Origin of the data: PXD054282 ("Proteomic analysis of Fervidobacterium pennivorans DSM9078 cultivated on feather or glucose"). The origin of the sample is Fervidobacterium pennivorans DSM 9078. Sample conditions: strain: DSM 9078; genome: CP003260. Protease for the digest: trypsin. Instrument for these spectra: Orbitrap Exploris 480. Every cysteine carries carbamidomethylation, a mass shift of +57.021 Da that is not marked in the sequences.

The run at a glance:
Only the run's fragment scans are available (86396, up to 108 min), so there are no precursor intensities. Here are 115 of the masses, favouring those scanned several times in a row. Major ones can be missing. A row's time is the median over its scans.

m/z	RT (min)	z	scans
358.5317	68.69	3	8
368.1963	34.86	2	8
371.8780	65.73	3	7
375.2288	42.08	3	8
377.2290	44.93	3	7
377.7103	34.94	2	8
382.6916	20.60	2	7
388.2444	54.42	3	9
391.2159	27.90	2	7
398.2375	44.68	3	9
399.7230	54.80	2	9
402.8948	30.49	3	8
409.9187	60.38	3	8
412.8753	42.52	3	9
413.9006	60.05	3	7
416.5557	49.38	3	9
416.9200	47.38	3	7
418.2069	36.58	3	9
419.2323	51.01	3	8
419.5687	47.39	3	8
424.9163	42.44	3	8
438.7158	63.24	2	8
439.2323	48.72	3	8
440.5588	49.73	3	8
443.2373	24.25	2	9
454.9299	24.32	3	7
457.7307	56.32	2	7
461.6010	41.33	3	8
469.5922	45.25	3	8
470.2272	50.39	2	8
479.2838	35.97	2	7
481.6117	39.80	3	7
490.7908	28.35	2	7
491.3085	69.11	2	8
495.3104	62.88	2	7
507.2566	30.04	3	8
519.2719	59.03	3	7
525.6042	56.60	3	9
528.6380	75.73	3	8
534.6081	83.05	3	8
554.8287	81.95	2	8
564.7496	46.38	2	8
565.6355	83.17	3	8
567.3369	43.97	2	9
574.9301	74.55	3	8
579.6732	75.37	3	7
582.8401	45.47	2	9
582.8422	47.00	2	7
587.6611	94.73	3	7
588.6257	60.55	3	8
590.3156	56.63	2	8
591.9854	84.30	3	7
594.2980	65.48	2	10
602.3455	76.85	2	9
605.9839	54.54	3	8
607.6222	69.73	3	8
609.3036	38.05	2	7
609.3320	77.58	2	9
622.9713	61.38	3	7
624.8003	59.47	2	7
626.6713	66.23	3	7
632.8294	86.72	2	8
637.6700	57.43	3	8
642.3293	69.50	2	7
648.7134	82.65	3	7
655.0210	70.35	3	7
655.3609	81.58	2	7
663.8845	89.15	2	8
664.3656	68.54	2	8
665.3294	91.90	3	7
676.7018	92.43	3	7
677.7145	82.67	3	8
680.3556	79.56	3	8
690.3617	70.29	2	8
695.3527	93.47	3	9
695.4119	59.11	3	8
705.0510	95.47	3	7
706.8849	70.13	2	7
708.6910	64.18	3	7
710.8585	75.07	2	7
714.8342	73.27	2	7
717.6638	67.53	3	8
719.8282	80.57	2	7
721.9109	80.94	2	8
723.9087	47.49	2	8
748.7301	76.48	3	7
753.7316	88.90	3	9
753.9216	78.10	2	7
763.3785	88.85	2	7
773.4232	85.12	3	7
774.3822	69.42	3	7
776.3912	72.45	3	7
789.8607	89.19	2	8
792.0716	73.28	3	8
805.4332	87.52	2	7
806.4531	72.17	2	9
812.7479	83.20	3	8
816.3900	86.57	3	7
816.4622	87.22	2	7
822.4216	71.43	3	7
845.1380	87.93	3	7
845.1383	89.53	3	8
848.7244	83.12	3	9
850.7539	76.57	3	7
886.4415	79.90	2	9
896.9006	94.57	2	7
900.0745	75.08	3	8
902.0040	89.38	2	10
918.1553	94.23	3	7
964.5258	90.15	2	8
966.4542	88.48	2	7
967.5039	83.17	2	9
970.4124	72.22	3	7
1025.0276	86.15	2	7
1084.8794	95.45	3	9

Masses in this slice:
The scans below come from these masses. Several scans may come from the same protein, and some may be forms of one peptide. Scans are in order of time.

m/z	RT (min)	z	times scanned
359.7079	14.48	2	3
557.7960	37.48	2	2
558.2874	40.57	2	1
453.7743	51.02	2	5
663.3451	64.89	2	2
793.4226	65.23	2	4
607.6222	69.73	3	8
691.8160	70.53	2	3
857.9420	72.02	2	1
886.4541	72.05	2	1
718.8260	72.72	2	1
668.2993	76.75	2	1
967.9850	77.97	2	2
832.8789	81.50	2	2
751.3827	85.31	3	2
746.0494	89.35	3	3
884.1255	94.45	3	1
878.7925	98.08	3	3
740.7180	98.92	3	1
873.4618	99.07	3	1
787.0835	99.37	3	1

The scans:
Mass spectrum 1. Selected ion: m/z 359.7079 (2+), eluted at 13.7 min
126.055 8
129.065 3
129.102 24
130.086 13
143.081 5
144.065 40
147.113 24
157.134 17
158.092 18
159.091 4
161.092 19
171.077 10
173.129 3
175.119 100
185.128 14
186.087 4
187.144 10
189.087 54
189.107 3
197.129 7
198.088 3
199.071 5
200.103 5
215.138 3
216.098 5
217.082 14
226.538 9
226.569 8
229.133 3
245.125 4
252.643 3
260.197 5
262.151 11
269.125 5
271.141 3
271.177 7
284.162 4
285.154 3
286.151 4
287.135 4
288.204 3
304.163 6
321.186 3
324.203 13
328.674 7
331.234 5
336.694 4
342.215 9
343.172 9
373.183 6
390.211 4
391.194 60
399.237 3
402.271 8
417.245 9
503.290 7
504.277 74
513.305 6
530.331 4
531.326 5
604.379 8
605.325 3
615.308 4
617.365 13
Top hit: TSQAAIK
Probability correct: 0.99
From: Pyruvate, phosphate dikinase (Ferpe_0884, H9UBV4)
Explained peaks: 129.102: y1-H2O; 130.086: y1-NH3; 147.113: y1; 161.092: a2; 171.077: b2-H2O; 189.087: b2; 260.197: y2; 269.125: internal SQA-H2O; 271.141: internal QAA; 287.135: internal SQA; 331.234: y3; 402.271: y4; 513.305: y5-NH3; 530.331: y5; 617.365: y6

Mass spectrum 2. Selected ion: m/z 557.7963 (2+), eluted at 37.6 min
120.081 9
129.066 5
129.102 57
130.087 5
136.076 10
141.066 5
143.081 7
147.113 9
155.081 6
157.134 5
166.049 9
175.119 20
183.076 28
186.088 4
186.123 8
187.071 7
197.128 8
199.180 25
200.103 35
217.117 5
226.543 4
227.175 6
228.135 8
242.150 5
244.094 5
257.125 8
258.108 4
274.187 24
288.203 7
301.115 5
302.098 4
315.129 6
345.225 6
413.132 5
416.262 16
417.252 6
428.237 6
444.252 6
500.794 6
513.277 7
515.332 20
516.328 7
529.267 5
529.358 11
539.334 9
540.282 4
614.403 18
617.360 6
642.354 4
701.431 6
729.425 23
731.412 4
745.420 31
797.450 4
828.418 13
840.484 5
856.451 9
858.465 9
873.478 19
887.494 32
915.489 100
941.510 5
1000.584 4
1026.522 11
Top hit: AQGEDVVAGIR
Probability correct: 0.99
From: Pyruvate, phosphate dikinase (Ferpe_0884, H9UBV4)
Explained peaks: 175.119: y1; 183.076: b2-NH3; 200.103: b2; 228.135: internal VAG; 242.150: internal AGI; 257.125: b3; 288.203: y2; 302.098: internal GED; 315.129: internal QGE; 345.225: y3; 416.262: y4; 513.277: y10-H2O++; 515.332: y5; 614.403: y6; 729.425: y7; 858.465: y8; 915.489: y9; 1026.522: y10-NH3

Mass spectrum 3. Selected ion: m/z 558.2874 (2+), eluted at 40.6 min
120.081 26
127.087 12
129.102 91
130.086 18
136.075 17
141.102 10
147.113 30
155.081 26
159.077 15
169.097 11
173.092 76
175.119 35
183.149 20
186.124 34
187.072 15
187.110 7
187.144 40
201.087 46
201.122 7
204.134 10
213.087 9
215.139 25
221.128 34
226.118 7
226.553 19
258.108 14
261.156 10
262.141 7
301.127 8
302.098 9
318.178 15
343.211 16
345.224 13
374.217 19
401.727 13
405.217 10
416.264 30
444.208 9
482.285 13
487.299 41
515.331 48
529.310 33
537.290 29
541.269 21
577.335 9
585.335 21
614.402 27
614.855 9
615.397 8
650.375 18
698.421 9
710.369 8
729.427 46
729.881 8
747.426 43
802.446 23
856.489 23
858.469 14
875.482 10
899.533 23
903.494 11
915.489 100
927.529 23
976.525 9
Compared with scan 2, the neutral mass is about 0.98 Da heavier. The peaks in common include that scan's y1, y3, y4, y5, y6, y7, y8 and y9. Shifted by that mass: that scan's b2 to 201.087, b3 to 258.108.
Top hit: AQ(deam)GEDVVAGIR
Probability correct: 0.98
From: Pyruvate, phosphate dikinase (Ferpe_0884, H9UBV4)
Explained peaks: 173.092: a2; 175.119: y1; 201.087: b2; 258.108: b3; 302.098: internal GED; 345.224: y3; 416.264: y4; 515.331: y5; 614.402: y6; 729.427: y7; 858.469: y8; 915.489: y9

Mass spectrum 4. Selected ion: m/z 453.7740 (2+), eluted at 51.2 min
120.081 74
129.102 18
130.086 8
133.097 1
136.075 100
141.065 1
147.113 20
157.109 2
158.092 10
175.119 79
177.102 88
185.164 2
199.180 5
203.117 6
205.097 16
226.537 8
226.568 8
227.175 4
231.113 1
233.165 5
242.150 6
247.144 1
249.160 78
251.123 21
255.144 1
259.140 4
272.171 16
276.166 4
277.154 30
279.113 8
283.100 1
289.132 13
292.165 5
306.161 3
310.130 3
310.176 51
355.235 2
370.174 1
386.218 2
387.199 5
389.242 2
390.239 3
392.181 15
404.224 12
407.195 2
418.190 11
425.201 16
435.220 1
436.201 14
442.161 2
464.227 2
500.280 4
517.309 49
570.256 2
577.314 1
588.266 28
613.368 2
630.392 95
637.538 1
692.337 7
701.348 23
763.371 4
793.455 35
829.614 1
Top hit: LYILQTR
Probability correct: 0.99
From: Pyruvate, phosphate dikinase (Ferpe_0884, H9UBV4)
Explained peaks: 136.075: Imm-Y; 157.109: y1-H2O; 158.092: y1-NH3; 175.119: y1; 199.180: internal IL-CO; 227.175: internal IL; 242.150: internal LQ; 249.160: a2; 259.140: b2-H2O; 276.166: y2; 277.154: b2; 355.235: internal ILQ; 386.218: y3-H2O; 387.199: y3-NH3; 390.239: b3; 404.224: y3; 500.280: y4-NH3; 517.309: y4; 613.368: b5-H2O; 630.392: y5; 793.455: y6

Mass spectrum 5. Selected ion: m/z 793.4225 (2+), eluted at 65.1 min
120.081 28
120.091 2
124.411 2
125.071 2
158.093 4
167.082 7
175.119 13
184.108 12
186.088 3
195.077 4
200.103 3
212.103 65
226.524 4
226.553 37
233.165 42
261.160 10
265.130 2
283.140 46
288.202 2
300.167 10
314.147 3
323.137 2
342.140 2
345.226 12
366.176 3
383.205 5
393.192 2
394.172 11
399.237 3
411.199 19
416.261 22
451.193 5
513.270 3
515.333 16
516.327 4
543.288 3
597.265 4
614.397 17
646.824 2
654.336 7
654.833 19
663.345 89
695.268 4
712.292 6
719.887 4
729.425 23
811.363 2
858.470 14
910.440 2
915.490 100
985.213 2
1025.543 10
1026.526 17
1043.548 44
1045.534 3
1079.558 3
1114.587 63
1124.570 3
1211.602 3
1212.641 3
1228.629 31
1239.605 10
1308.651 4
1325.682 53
Against scan 2, the neutral mass is about 471.25 Da heavier. The peaks in common include scan 2's y2, y3, y4, y5, y6, y7, y8 and y9.
Top hit: FLPNAQGEDVVAGIR
Probability correct: 0.99
From: Pyruvate, phosphate dikinase (Ferpe_0884, H9UBV4)
Explained peaks: 120.081: Imm-F; 158.093: y1-NH3; 175.119: y1; 184.108: internal PN-CO; 186.088: internal NA; 200.103: internal AQ; 212.103: internal PN; 233.165: a2; 261.160: b2; 283.140: internal PNA; 288.202: y2; 314.147: internal NAQ; 345.226: y3; 399.237: y4-NH3; 411.199: internal PNAQ; 416.261: y4; 513.270: y10-H2O++; 515.333: y5; 543.288: b5; 597.265: internal PNAQGE; 614.397: y6; 654.833: y13-NH3++; 663.345: y13++; 719.887: y14++; 729.425: y7; 858.470: y8; 915.490: y9; 1025.543: y10-H2O; 1026.526: y10-NH3; 1043.548: y10; 1114.587: y11; 1211.602: y12-NH3; 1228.629: y12; 1308.651: y13-NH3; 1325.682: y13

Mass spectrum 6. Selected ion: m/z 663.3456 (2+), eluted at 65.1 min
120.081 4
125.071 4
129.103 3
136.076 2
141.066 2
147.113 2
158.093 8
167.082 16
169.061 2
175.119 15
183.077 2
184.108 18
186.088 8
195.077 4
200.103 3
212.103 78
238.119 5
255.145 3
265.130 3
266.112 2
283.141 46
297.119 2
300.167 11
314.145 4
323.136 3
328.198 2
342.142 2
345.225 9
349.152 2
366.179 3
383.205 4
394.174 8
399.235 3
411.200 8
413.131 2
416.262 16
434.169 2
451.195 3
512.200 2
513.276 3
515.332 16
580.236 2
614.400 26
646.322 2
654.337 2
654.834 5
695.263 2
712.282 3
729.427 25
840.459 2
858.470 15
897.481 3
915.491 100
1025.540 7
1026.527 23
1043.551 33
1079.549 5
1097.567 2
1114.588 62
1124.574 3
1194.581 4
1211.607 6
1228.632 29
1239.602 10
Relative to scan 2, this peptide measures about 211.10 Da heavier. Recurring here: scan 2's y1, y3, y4, y5, y6, y7, y8 and y9. Moved by the same mass: scan 2's b2 to 411.200 (b4 here).
Top hit: PNAQGEDVVAGIR
Probability correct: 0.99
From: Pyruvate, phosphate dikinase (Ferpe_0884, H9UBV4)
Explained peaks: 158.093: y1-NH3; 175.119: y1; 184.108: a2; 186.088: internal NA; 195.077: b2-NH3; 200.103: internal AQ; 212.103: b2; 255.145: a3; 265.130: b3-H2O; 266.112: b3-NH3; 283.141: b3; 314.145: internal NAQ; 328.198: y3-NH3; 345.225: y3; 383.205: a4; 394.174: b4-NH3; 399.235: y4-NH3; 411.200: b4; 416.262: y4; 451.195: b5-NH3; 513.276: y10-H2O++; 515.332: y5; 580.236: b6-NH3; 614.400: y6; 654.337: precursor-H2O++; 654.834: precursor-NH3++; 695.263: b7-NH3; 729.427: y7; 840.459: y8-H2O; 858.470: y8; 897.481: y9-H2O; 915.491: y9; 1025.540: y10-H2O; 1026.527: y10-NH3; 1043.551: y10; 1097.567: y11-NH3; 1114.588: y11; 1211.607: y12-NH3; 1228.632: y12

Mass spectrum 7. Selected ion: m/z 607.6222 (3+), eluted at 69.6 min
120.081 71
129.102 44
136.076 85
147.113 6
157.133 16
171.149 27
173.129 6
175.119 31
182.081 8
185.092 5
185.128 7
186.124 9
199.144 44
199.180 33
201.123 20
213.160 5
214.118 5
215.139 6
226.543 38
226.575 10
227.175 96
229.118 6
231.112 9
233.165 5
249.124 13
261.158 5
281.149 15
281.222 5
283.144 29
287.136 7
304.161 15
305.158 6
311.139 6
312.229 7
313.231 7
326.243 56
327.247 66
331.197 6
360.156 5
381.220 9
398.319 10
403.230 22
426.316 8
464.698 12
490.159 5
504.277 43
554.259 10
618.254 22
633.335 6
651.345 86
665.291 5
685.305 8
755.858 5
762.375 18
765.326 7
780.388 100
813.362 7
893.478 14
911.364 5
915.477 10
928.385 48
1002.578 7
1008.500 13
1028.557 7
Top hit: YFKDMQDIEFTVER
Probability correct: 0.99
From: Pyruvate, phosphate dikinase (Ferpe_0884, H9UBV4)
Explained peaks: 120.081: Imm-F; 136.076: Imm-Y; 173.129: internal TV-CO; 175.119: y1; 201.123: internal TV; 229.118: internal DI; 231.112: internal FT-H2O; 249.124: internal FT; 283.144: a2; 287.136: y2-NH3; 304.161: y2; 311.139: b2; 403.230: y3; 464.698: b7++; 490.159: internal DMQD; 504.277: y4; 554.259: b4; 633.335: y5-H2O; 651.345: y5; 685.305: b5; 755.858: y12++; 762.375: y6-H2O; 780.388: y6; 813.362: b6; 893.478: y7; 911.364: b7-NH3; 928.385: b7; 1008.500: y8

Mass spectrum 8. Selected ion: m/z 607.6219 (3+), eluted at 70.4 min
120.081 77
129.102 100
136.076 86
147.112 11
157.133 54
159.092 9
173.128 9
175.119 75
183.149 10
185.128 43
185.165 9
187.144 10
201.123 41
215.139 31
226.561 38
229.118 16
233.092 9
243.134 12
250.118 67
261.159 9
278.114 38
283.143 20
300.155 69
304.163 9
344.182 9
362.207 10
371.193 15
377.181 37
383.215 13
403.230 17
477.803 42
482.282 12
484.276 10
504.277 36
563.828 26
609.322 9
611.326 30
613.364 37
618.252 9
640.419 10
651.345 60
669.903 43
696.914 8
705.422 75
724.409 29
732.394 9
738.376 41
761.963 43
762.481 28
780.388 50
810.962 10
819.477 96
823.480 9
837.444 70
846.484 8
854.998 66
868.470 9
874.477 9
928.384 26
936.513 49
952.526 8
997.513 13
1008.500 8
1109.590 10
The same precursor as scan 7. The peaks in common include that scan's b7, y1, y2, y3, y4, y5, y6 and y8.
Top hit: YFKDMQDIEFTVER
Probability correct: 0.99
From: Pyruvate, phosphate dikinase (Ferpe_0884, H9UBV4)
Explained peaks: 120.081: Imm-F; 136.076: Imm-Y; 175.119: y1; 283.143: a2; 304.163: y2; 403.230: y3; 504.277: y4; 651.345: y5; 780.388: y6; 928.384: b7; 1008.500: y8

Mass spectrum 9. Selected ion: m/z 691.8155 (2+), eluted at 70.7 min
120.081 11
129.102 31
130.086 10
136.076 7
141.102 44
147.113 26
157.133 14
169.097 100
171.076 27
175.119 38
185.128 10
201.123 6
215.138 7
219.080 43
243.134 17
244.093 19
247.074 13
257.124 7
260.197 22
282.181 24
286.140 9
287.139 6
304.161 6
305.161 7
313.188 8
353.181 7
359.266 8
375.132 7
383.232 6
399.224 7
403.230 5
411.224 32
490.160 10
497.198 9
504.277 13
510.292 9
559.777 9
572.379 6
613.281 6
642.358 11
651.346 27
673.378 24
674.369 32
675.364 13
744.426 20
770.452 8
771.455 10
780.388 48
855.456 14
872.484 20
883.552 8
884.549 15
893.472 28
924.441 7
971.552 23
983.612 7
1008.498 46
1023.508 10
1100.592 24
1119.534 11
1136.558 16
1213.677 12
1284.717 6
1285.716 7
Relative to scan 8, the neutral mass is about 438.23 Da lighter. Shared peaks include that scan's y1, y2, y3, y4, y5, y6 and y8. Moved by the same mass: scan 8's b7 to 490.160 (b4 here).
Top hit: DMQDIEFTVER
Probability correct: 0.99
From: Pyruvate, phosphate dikinase (Ferpe_0884, H9UBV4)
Explained peaks: 120.081: Imm-F; 175.119: y1; 219.080: a2; 247.074: b2; 304.161: y2; 375.132: b3; 403.230: y3; 490.160: b4; 504.277: y4; 559.777: y9-H2O++; 651.346: y5; 780.388: y6; 893.472: y7; 1008.498: y8; 1119.534: y9-NH3; 1136.558: y9

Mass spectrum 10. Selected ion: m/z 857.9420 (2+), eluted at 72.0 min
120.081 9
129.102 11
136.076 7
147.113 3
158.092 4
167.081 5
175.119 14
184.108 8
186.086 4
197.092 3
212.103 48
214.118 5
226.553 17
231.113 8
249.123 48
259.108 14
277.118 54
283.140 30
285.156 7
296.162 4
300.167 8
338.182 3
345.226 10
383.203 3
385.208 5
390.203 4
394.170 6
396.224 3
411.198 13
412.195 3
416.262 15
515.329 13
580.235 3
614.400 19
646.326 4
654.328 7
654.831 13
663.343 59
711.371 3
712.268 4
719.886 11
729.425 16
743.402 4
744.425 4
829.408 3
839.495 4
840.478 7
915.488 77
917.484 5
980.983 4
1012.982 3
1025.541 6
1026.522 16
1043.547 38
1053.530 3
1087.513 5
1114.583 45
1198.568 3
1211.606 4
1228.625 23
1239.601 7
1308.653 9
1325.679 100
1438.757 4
Compared with scan 5, the neutral mass is about 129.04 Da heavier. Shared peaks include scan 5's y7, y9, y10, y11, y12, y13, y13++ and y14++. Moved by the same mass: that scan's b2 to 390.203 (b3 here).
Top hit: EFLPNAQGEDVVAGIR
Probability correct: 0.99
From: Pyruvate, phosphate dikinase (Ferpe_0884, H9UBV4)
Explained peaks: 120.081: Imm-F; 158.092: y1-NH3; 175.119: y1; 184.108: internal PN-CO; 186.086: internal NA; 212.103: internal PN; 249.123: a2; 259.108: b2-H2O; 277.118: b2; 283.140: internal PNA; 345.226: y3; 385.208: internal DVVA; 390.203: b3; 396.224: internal LPNA; 411.198: internal PNAQ; 416.262: y4; 515.329: y5; 614.400: y6; 654.328: b6-H2O; 654.831: y13-NH3++; 663.343: y13++; 711.371: y14-NH3++; 719.886: y14++; 729.425: y7; 915.488: y9; 1025.541: y10-H2O; 1026.522: y10-NH3; 1043.547: y10; 1114.583: y11; 1211.606: y12-NH3; 1228.625: y12; 1308.653: y13-NH3; 1325.679: y13; 1438.757: y14

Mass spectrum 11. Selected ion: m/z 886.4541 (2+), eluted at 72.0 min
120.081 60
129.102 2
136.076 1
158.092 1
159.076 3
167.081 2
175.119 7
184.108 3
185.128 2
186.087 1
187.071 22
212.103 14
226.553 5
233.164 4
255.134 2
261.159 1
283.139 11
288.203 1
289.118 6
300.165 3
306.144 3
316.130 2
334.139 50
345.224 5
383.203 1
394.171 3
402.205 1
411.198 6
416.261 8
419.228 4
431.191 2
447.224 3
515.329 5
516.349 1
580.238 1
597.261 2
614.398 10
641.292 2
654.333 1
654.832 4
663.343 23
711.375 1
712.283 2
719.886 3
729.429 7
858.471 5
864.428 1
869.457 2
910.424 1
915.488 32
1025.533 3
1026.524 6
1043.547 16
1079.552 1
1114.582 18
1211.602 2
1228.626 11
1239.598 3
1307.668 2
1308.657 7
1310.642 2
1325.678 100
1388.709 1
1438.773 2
Relative to scan 10, this peptide measures about 57.02 Da heavier. The peaks in common include scan 10's y9, y10, y11, y12, y13, y13++, y14 and y14++. Moved by the same mass: scan 10's b2 to 334.139 (b3 here), b3 to 447.224 (b4 here).
Top hit: GEFLPNAQGEDVVAGIR
Probability correct: 0.99
From: Pyruvate, phosphate dikinase (Ferpe_0884, H9UBV4)
Explained peaks: 120.081: Imm-F; 158.092: y1-NH3; 159.076: a2; 175.119: y1; 184.108: internal PN-CO; 186.087: internal NA; 187.071: b2; 212.103: internal PN; 233.164: internal FL-CO; 261.159: internal FL; 283.139: internal PNA; 288.203: y2; 306.144: a3; 316.130: b3-H2O; 334.139: b3; 345.224: y3; 411.198: internal PNAQ; 416.261: y4; 419.228: a4; 447.224: b4; 515.329: y5; 597.261: internal PNAQGE; 614.398: y6; 641.292: b6-NH3; 654.333: y13-H2O++; 654.832: y13-NH3++; 663.343: y13++; 711.375: y14-NH3++; 719.886: y14++; 729.429: y7; 858.471: y8; 915.488: y9; 1025.533: y10-H2O; 1026.524: y10-NH3; 1043.547: y10; 1114.582: y11; 1211.602: y12-NH3; 1228.626: y12; 1307.668: y13-H2O; 1308.657: y13-NH3; 1325.678: y13; 1438.773: y14

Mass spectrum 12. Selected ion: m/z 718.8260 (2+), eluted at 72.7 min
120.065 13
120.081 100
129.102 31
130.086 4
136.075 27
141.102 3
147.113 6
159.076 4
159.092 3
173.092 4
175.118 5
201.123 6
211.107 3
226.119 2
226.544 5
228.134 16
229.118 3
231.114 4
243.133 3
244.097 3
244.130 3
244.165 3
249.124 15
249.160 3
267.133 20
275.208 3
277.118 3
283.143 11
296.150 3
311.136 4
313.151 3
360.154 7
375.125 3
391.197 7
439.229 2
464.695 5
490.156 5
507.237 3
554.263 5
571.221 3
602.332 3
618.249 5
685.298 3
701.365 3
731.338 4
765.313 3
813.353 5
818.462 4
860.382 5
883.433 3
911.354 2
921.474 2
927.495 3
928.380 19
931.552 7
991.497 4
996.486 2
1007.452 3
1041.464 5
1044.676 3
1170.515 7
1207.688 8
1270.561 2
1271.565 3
Compared with scan 8, this peptide measures about 384.21 Da lighter. The peaks in common include scan 8's b7. Shifted by that mass: scan 8's y4 to 120.065 (y1 here), y5 to 267.133 (y2 here).
Top hit: YFKDMQDIEFT
Probability correct: 0.99
From: Pyruvate, phosphate dikinase (Ferpe_0884, H9UBV4)
Explained peaks: 120.065: y1; 120.081: Imm-F; 136.075: Imm-Y; 201.123: internal DI-CO; 229.118: internal DI; 243.133: internal IE; 244.130: internal KD; 249.124: y2-H2O; 267.133: y2; 277.118: internal EF; 283.143: a2; 311.136: b2; 391.197: internal FKD; 439.229: b3; 464.695: b7++; 490.156: internal DMQD; 554.263: b4; 685.298: b5; 813.353: b6; 911.354: b7-NH3; 928.380: b7; 1041.464: b8; 1170.515: b9

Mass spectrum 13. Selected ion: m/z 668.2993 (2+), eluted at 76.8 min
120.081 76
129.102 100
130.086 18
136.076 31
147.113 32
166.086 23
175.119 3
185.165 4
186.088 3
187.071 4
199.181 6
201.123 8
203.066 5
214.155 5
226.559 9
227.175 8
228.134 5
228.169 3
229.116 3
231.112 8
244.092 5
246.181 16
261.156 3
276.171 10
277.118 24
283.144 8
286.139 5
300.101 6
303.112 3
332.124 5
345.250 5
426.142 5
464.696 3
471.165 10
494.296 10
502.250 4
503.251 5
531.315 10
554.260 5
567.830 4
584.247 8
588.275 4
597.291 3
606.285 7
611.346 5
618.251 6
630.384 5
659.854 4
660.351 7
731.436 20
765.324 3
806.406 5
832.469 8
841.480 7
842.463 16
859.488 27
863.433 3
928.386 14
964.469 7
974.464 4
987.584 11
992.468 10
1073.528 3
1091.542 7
Top hit: YFKDMQDIEF
Probability correct: 0.45
From: Pyruvate, phosphate dikinase (Ferpe_0884, H9UBV4), if the peptide is right
Explained peaks: 120.081: Imm-F; 136.076: Imm-Y; 166.086: y1; 277.118: y2-H2O; 283.144: a2; 464.696: b7++; 554.260: b4; 765.324: y6-NH3; 928.386: b7

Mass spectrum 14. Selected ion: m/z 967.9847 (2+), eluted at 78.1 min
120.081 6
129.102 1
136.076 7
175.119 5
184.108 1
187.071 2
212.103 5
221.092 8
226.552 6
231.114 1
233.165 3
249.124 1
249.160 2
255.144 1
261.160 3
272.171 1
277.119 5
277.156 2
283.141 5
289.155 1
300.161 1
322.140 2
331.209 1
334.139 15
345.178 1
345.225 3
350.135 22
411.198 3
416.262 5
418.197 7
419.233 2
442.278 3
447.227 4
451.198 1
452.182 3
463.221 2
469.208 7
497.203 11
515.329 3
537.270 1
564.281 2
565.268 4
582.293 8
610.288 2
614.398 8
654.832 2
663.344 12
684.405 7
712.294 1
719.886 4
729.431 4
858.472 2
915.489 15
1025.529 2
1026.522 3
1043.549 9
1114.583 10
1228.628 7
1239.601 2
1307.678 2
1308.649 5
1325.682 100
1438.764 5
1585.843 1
Relative to scan 11, the neutral mass is about 163.06 Da heavier. Recurring here: scan 11's y9, y10, y11, y12, y13, y13++, y14 and y14++. Shifted by that mass: that scan's b2 to 350.135 (b3 here), b3 to 497.203 (b4 here), b4 to 610.288 (b5 here).
Top hit: YGEFLPNAQGEDVVAGIR
Probability correct: 0.99
From: Pyruvate, phosphate dikinase (Ferpe_0884, H9UBV4)
Explained peaks: 120.081: Imm-F; 136.076: Imm-Y; 175.119: y1; 184.108: internal PN-CO; 187.071: internal GE; 212.103: internal PN; 221.092: b2; 233.165: internal FL-CO; 249.124: internal EF-CO; 261.160: internal FL; 277.119: internal EF; 283.141: internal PNA; 322.140: a3; 334.139: internal GEF; 345.225: y3; 350.135: b3; 411.198: internal PNAQ; 416.262: y4; 447.227: internal GEFL; 469.208: a4; 497.203: b4; 515.329: y5; 582.293: a5; 610.288: b5; 614.398: y6; 654.832: y13-NH3++; 663.344: y13++; 719.886: y14++; 729.431: y7; 858.472: y8; 915.489: y9; 1025.529: y10-H2O; 1026.522: y10-NH3; 1043.549: y10; 1114.583: y11; 1228.628: y12; 1307.678: y13-H2O; 1308.649: y13-NH3; 1325.682: y13; 1438.764: y14; 1585.843: y15

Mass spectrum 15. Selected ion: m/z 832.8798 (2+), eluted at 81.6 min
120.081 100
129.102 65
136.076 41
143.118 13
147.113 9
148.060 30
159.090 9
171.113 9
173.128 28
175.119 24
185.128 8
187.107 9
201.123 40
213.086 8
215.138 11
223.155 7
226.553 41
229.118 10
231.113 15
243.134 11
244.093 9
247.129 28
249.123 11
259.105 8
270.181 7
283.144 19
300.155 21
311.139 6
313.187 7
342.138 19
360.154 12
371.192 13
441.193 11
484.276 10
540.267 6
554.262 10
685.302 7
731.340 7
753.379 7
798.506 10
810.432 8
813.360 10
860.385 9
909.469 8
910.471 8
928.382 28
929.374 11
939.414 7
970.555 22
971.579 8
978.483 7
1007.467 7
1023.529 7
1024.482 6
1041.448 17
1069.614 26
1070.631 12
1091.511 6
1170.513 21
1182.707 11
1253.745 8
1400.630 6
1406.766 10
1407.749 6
Against scan 8, the neutral mass is about 156.10 Da lighter. The peaks in common include that scan's b7. Shifted by that mass: that scan's y2 to 148.060 (y1 here), y3 to 247.129 (y2 here).
Top hit: YFKDMQDIEFTVE
Probability correct: 0.99
From: Pyruvate, phosphate dikinase (Ferpe_0884, H9UBV4)
Explained peaks: 120.081: Imm-F; 136.076: Imm-Y; 148.060: y1; 229.118: y2-H2O; 247.129: y2; 283.144: a2; 311.139: b2; 554.262: b4; 685.302: b5; 813.360: b6; 928.382: b7; 1170.513: b9; 1400.630: b11-H2O

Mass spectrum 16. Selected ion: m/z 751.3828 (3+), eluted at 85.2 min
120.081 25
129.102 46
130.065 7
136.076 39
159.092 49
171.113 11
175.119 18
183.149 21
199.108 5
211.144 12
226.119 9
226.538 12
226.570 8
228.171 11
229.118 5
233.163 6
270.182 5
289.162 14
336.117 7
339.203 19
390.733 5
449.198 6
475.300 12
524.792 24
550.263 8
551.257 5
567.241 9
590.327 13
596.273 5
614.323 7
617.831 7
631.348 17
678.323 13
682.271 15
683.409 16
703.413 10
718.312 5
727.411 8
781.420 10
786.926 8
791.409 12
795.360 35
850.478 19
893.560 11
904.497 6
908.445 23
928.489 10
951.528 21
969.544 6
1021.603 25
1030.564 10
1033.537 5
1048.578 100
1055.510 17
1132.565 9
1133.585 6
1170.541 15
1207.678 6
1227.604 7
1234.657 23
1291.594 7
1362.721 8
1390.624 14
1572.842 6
Top hit: M(ox)KELIPQAYEELIQIM(ox)DR
Probability correct: 0.90
From: Pyruvate, phosphate dikinase (Ferpe_0884, H9UBV4)
Explained peaks: 136.076: Imm-Y; 175.119: y1; 550.263: y4; 614.323: b5-NH3; 631.348: b5; 678.323: y5; 727.411: y6-CH4SO; 791.409: y6; 904.497: y7; 1033.537: y8
Likely co-fragmented peptide: IGYDFIIDYDNR [z=2] - 171.113: b2; 289.162: y2; 596.273: b5; 795.360: y6; 908.445: y7; 1055.510: y8; 1170.541: y9; 1390.624: y11

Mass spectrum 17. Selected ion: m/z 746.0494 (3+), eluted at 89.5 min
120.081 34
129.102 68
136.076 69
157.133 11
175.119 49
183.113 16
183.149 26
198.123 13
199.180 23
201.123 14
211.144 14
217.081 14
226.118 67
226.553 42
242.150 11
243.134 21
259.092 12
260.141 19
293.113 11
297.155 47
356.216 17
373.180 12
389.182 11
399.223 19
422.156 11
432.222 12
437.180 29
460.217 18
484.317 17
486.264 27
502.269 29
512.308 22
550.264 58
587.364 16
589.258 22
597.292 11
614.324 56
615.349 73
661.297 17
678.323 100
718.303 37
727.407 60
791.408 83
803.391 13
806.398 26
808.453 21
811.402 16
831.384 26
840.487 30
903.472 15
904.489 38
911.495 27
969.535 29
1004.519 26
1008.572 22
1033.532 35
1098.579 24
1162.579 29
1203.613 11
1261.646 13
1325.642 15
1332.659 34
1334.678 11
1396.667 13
Relative to scan 16, this peptide measures about 16.00 Da lighter. The peaks in common include that scan's y1, y4, y5, y6, y7 and y8. Moved by the same mass: that scan's b5 to 615.349.
Top hit: MKELIPQAYEELIQIM(ox)DR
Probability correct: 0.99
From: Pyruvate, phosphate dikinase (Ferpe_0884, H9UBV4)
Explained peaks: 136.076: Imm-Y; 175.119: y1; 183.149: internal IP-CO; 198.123: internal PQ-CO; 211.144: internal IP; 226.118: internal PQ; 242.150: internal IQ; 243.134: internal EL; 259.092: internal EE; 260.141: b2; 293.113: internal YE; 297.155: internal PQA; 356.216: internal ELI; 373.180: y3-CH4SO; 389.182: b3; 422.156: internal YEE; 437.180: y3; 460.217: internal PQAY; 486.264: y4-CH4SO; 502.269: b4; 550.264: y4; 589.258: internal PQAYE; 614.324: y5-CH4SO; 615.349: b5; 661.297: y5-NH3; 678.323: y5; 718.303: internal PQAYEE; 727.407: y6-CH4SO; 791.408: y6; 811.402: y13++; 840.487: y7-CH4SO; 904.489: y7; 911.495: b8; 969.535: y8-CH4SO; 1033.532: y8; 1098.579: y9-CH4SO; 1162.579: y9; 1203.613: b10; 1261.646: y10-CH4SO; 1325.642: y10; 1332.659: b11; 1396.667: y11

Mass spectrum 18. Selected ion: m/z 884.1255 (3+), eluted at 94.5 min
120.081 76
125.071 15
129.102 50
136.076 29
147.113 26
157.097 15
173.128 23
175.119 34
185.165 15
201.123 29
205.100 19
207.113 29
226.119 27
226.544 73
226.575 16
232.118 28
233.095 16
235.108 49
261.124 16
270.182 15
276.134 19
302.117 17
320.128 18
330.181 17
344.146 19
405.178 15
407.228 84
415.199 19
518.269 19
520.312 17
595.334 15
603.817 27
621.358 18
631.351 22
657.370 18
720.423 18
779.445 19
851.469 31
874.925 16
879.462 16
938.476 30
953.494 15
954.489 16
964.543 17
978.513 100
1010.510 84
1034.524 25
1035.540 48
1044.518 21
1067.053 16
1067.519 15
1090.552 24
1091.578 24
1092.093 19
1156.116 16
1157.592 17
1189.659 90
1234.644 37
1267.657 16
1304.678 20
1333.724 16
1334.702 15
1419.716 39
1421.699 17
Against scan 16, the neutral mass is about 398.23 Da heavier. The peaks in common include that scan's b5 and y1. Shifted by that mass: scan 16's y6 to 1189.659 (y9 here).
Top hit: M(ox)KELIPQAYEELIQIM(ox)DRLER
Probability correct: 0.90
From: Pyruvate, phosphate dikinase (Ferpe_0884, H9UBV4)
Explained peaks: 136.076: Imm-Y; 175.119: y1; 276.134: b2; 405.178: b3; 518.269: b4; 631.351: b5; 978.513: y16-CH4SO++; 1010.510: y16++; 1067.053: y17++; 1090.552: b9; 1189.659: y9
Likely co-fragmented peptide: TMSLVSIFETPLYHK [z=2] - 147.113: y1; 233.095: b2; 320.128: b3; 657.370: y5; 879.462: b8; 1034.524: y8; 1234.644: y10

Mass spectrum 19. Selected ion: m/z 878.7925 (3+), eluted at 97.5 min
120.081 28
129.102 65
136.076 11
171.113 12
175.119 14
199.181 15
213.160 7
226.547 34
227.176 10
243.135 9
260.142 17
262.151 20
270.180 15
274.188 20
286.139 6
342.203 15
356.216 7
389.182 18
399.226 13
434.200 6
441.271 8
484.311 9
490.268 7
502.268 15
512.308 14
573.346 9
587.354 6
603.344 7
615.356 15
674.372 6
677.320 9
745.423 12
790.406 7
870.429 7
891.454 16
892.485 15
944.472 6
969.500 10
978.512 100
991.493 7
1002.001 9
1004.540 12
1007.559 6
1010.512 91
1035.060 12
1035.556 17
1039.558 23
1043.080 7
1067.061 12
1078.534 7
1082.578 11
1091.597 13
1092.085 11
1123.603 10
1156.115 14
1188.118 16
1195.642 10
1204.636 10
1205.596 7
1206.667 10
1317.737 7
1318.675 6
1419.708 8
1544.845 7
Against scan 18, the neutral mass is about 16.00 Da lighter. Recurring here: scan 18's y1, y16++ and y17++. Shifted by that mass: that scan's b2 to 260.142, b3 to 389.182, b4 to 502.268, b5 to 615.356.
Top hit: MKELIPQAYEELIQIM(ox)DRLER
Probability correct: 0.90
From: Pyruvate, phosphate dikinase (Ferpe_0884, H9UBV4)
Explained peaks: 136.076: Imm-Y; 175.119: y1; 260.142: b2; 356.216: internal ELI; 389.182: b3; 484.311: internal KELI; 502.268: b4; 573.346: y4; 615.356: b5; 978.512: y16-CH4SO++; 1002.001: y16-NH3++; 1010.512: y16++; 1035.060: y17-CH4SO++; 1035.556: y17-CH4SO++ 13C; 1067.061: y17++; 1091.597: y18-CH4SO++; 1123.603: y18++; 1156.115: y19-CH4SO++; 1188.118: y19++

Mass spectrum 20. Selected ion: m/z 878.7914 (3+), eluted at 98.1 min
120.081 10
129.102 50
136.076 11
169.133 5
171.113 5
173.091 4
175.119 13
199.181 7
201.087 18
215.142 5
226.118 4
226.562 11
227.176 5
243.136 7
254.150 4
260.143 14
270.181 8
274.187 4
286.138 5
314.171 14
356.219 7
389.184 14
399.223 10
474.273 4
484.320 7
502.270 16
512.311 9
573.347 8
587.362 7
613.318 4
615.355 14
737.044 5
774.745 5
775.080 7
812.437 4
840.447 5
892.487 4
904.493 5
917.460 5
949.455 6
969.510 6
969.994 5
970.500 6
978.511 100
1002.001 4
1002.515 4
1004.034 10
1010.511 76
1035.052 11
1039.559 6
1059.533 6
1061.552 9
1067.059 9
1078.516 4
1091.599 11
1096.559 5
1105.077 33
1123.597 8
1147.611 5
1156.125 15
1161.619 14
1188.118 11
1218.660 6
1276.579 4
Same precursor as scan 19. Shared peaks include that scan's b4, b5, y1, y4, y16++, y17++, y18++ and y19++.
Top hit: MKELIPQAYEELIQIM(ox)DRLER
Probability correct: 0.90
From: Pyruvate, phosphate dikinase (Ferpe_0884, H9UBV4)
Explained peaks: 136.076: Imm-Y; 175.119: y1; 260.143: b2; 356.219: internal ELI; 389.184: b3; 474.273: a4; 502.270: b4; 573.347: y4; 587.362: a5; 615.355: b5; 978.511: y16-CH4SO++; 1002.001: y16-NH3++; 1010.511: y16++; 1035.052: y17-CH4SO++; 1059.533: y8-NH3; 1067.059: y17++; 1091.599: y18-CH4SO++; 1123.597: y18++; 1156.125: y19-CH4SO++; 1188.118: y19++

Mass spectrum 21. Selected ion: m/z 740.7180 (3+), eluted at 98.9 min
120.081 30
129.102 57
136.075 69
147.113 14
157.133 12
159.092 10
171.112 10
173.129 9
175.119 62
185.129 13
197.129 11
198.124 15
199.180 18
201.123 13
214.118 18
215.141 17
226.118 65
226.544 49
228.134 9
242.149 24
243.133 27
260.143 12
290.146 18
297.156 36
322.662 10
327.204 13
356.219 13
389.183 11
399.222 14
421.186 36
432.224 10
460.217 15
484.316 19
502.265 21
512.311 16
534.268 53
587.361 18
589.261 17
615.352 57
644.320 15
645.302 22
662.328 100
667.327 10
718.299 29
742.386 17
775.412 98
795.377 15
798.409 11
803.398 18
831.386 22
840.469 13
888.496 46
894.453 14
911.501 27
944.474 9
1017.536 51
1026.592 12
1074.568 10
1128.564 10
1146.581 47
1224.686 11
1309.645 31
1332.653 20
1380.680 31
Against scan 17, the neutral mass is about 15.99 Da lighter. The peaks in common include that scan's b2, b3, b4, b5, b8, b11 and y1. Shifted by that mass: scan 17's y3 to 421.186, y4 to 534.268, y5 to 662.328, y6 to 775.412, y7 to 888.496.
Top hit: MKELIPQAYEELIQIMDR
Probability correct: 0.99
From: Pyruvate, phosphate dikinase (Ferpe_0884, H9UBV4)
Explained peaks: 136.075: Imm-Y; 175.119: y1; 198.124: internal PQ-CO; 215.141: internal EL-CO; 226.118: internal PQ; 242.149: internal IQ; 243.133: internal EL; 260.143: b2; 290.146: y2; 297.156: internal PQA; 322.662: y5-H2O++; 356.219: internal ELI; 389.183: b3; 421.186: y3; 460.217: internal PQAY; 484.316: internal KELI; 502.265: b4; 534.268: y4; 587.361: a5; 589.261: internal PQAYE; 615.352: b5; 644.320: y5-H2O; 645.302: y5-NH3; 662.328: y5; 718.299: internal PQAYEE; 775.412: y6; 803.398: y13++; 840.469: b7; 888.496: y7; 911.501: b8; 1017.536: y8; 1074.568: b9; 1128.564: y9-H2O; 1146.581: y9; 1309.645: y10; 1332.653: b11; 1380.680: y11

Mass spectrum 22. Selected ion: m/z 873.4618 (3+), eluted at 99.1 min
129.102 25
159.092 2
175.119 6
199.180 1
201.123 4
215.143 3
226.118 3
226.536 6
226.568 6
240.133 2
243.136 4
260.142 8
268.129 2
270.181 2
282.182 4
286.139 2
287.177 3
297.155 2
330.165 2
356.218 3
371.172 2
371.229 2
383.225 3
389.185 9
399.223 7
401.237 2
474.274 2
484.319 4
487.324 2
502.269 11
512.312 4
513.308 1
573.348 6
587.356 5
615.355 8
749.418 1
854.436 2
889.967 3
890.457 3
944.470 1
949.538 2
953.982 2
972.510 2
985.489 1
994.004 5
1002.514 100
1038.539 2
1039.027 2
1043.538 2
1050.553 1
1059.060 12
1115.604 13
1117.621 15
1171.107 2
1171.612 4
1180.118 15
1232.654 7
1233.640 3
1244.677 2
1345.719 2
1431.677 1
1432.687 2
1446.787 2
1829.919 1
Relative to scan 20, the neutral mass is about 15.99 Da lighter. Shared peaks include that scan's b2, b3, b4, b5, y1 and y4. Moved by the same mass, divided by the ion's charge: scan 20's y16++ to 1002.514, y17++ to 1059.060, y18++ to 1115.604, y19++ to 1180.118.
Top hit: MKELIPQAYEELIQIMDRLER
Probability correct: 0.90
From: Pyruvate, phosphate dikinase (Ferpe_0884, H9UBV4)
Explained peaks: 175.119: y1; 226.118: internal PQ; 243.136: internal EL; 260.142: b2; 287.177: y4++; 297.155: internal PQA; 356.218: internal ELI; 371.172: b3-H2O; 371.229: internal KEL; 389.185: b3; 474.274: a4; 502.269: b4; 573.348: y4; 587.356: a5; 615.355: b5; 854.436: y13++; 889.967: y14++; 953.982: y15++; 994.004: y16-NH3++; 1002.514: y16++; 1043.538: y8-NH3; 1050.553: y17-NH3++; 1059.060: y17++; 1115.604: y18++; 1171.107: y19-H2O++; 1171.612: y19-NH3++; 1180.118: y19++

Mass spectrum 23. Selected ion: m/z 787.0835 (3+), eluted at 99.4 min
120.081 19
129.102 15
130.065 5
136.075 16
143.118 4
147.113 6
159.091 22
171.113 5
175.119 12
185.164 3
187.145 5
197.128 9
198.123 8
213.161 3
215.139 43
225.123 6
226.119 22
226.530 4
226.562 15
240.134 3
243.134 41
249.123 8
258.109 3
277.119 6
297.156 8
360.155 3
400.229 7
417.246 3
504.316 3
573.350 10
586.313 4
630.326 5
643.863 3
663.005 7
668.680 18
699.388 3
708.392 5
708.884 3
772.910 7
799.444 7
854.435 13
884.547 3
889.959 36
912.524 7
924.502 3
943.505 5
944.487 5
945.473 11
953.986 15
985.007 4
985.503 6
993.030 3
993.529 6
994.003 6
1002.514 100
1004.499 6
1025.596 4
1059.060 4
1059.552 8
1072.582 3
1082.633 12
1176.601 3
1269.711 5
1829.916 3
Against scan 22, this peptide measures about 259.13 Da lighter. Shared peaks include scan 22's y1, y4, y13++, y14++, y15++, y16++ and y17++. Shifted by that mass: scan 22's b4 to 243.134 (b2 here).
Top hit: ELIPQAYEELIQIMDRLER
Probability correct: 0.99
From: Pyruvate, phosphate dikinase (Ferpe_0884, H9UBV4)
Explained peaks: 136.075: Imm-Y; 175.119: y1; 198.123: internal PQ-CO; 215.139: a2; 225.123: b2-H2O; 226.119: internal PQ; 243.134: b2; 297.156: internal PQA; 417.246: y3; 573.350: y4; 643.863: y10++; 668.680: y16+++; 699.388: y11-H2O++; 708.392: y11++; 772.910: y12++; 854.435: y13++; 889.959: y14++; 945.473: y15-NH3++; 953.986: y15++; 994.003: y16-NH3++; 1002.514: y16++; 1059.060: y17++; 1059.552: y17++ 13C; 1269.711: y10-NH3

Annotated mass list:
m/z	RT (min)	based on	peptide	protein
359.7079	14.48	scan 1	TSQAAIK	Pyruvate, phosphate dikinase (H9UBV4)
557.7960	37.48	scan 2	AQGEDVVAGIR	Pyruvate, phosphate dikinase (H9UBV4)
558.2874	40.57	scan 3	AQ(deam)GEDVVAGIR	Pyruvate, phosphate dikinase (H9UBV4)
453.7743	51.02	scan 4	LYILQTR	Pyruvate, phosphate dikinase (H9UBV4)
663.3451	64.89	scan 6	PNAQGEDVVAGIR	Pyruvate, phosphate dikinase (H9UBV4)
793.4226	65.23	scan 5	FLPNAQGEDVVAGIR	Pyruvate, phosphate dikinase (H9UBV4)
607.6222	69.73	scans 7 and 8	YFKDMQDIEFTVER	Pyruvate, phosphate dikinase (H9UBV4)
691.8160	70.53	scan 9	DMQDIEFTVER	Pyruvate, phosphate dikinase (H9UBV4)
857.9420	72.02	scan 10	EFLPNAQGEDVVAGIR	Pyruvate, phosphate dikinase (H9UBV4)
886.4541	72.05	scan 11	GEFLPNAQGEDVVAGIR	Pyruvate, phosphate dikinase (H9UBV4)
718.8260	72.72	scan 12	YFKDMQDIEFT	Pyruvate, phosphate dikinase (H9UBV4)
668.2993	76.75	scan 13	YFKDMQDIEF (only a guess)	Pyruvate, phosphate dikinase (H9UBV4), if the peptide is right
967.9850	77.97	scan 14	YGEFLPNAQGEDVVAGIR	Pyruvate, phosphate dikinase (H9UBV4)
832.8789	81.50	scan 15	YFKDMQDIEFTVE	Pyruvate, phosphate dikinase (H9UBV4)
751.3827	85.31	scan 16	M(ox)KELIPQAYEELIQIM(ox)DR	Pyruvate, phosphate dikinase (H9UBV4)
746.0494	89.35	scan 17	MKELIPQAYEELIQIM(ox)DR	Pyruvate, phosphate dikinase (H9UBV4)
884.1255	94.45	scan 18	M(ox)KELIPQAYEELIQIM(ox)DRLER	Pyruvate, phosphate dikinase (H9UBV4)
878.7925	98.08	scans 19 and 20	MKELIPQAYEELIQIM(ox)DRLER	Pyruvate, phosphate dikinase (H9UBV4)
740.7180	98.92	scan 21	MKELIPQAYEELIQIMDR	Pyruvate, phosphate dikinase (H9UBV4)
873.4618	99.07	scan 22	MKELIPQAYEELIQIMDRLER	Pyruvate, phosphate dikinase (H9UBV4)
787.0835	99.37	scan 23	ELIPQAYEELIQIMDRLER	Pyruvate, phosphate dikinase (H9UBV4)

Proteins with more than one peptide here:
- Scans 1, 2, 3, 4, 5, 6, 7, 8, 9, 10, 11, 12, 14, 15, 16, 17, 18, 19, 20, 21, 22 and 23: 15 peptides of Pyruvate, phosphate dikinase (Ferpe_0884, H9UBV4). These scans cover residues 274-291, 299-333, 336-342 and 347-353 of its 881 residues. Scan 13 may belong here too.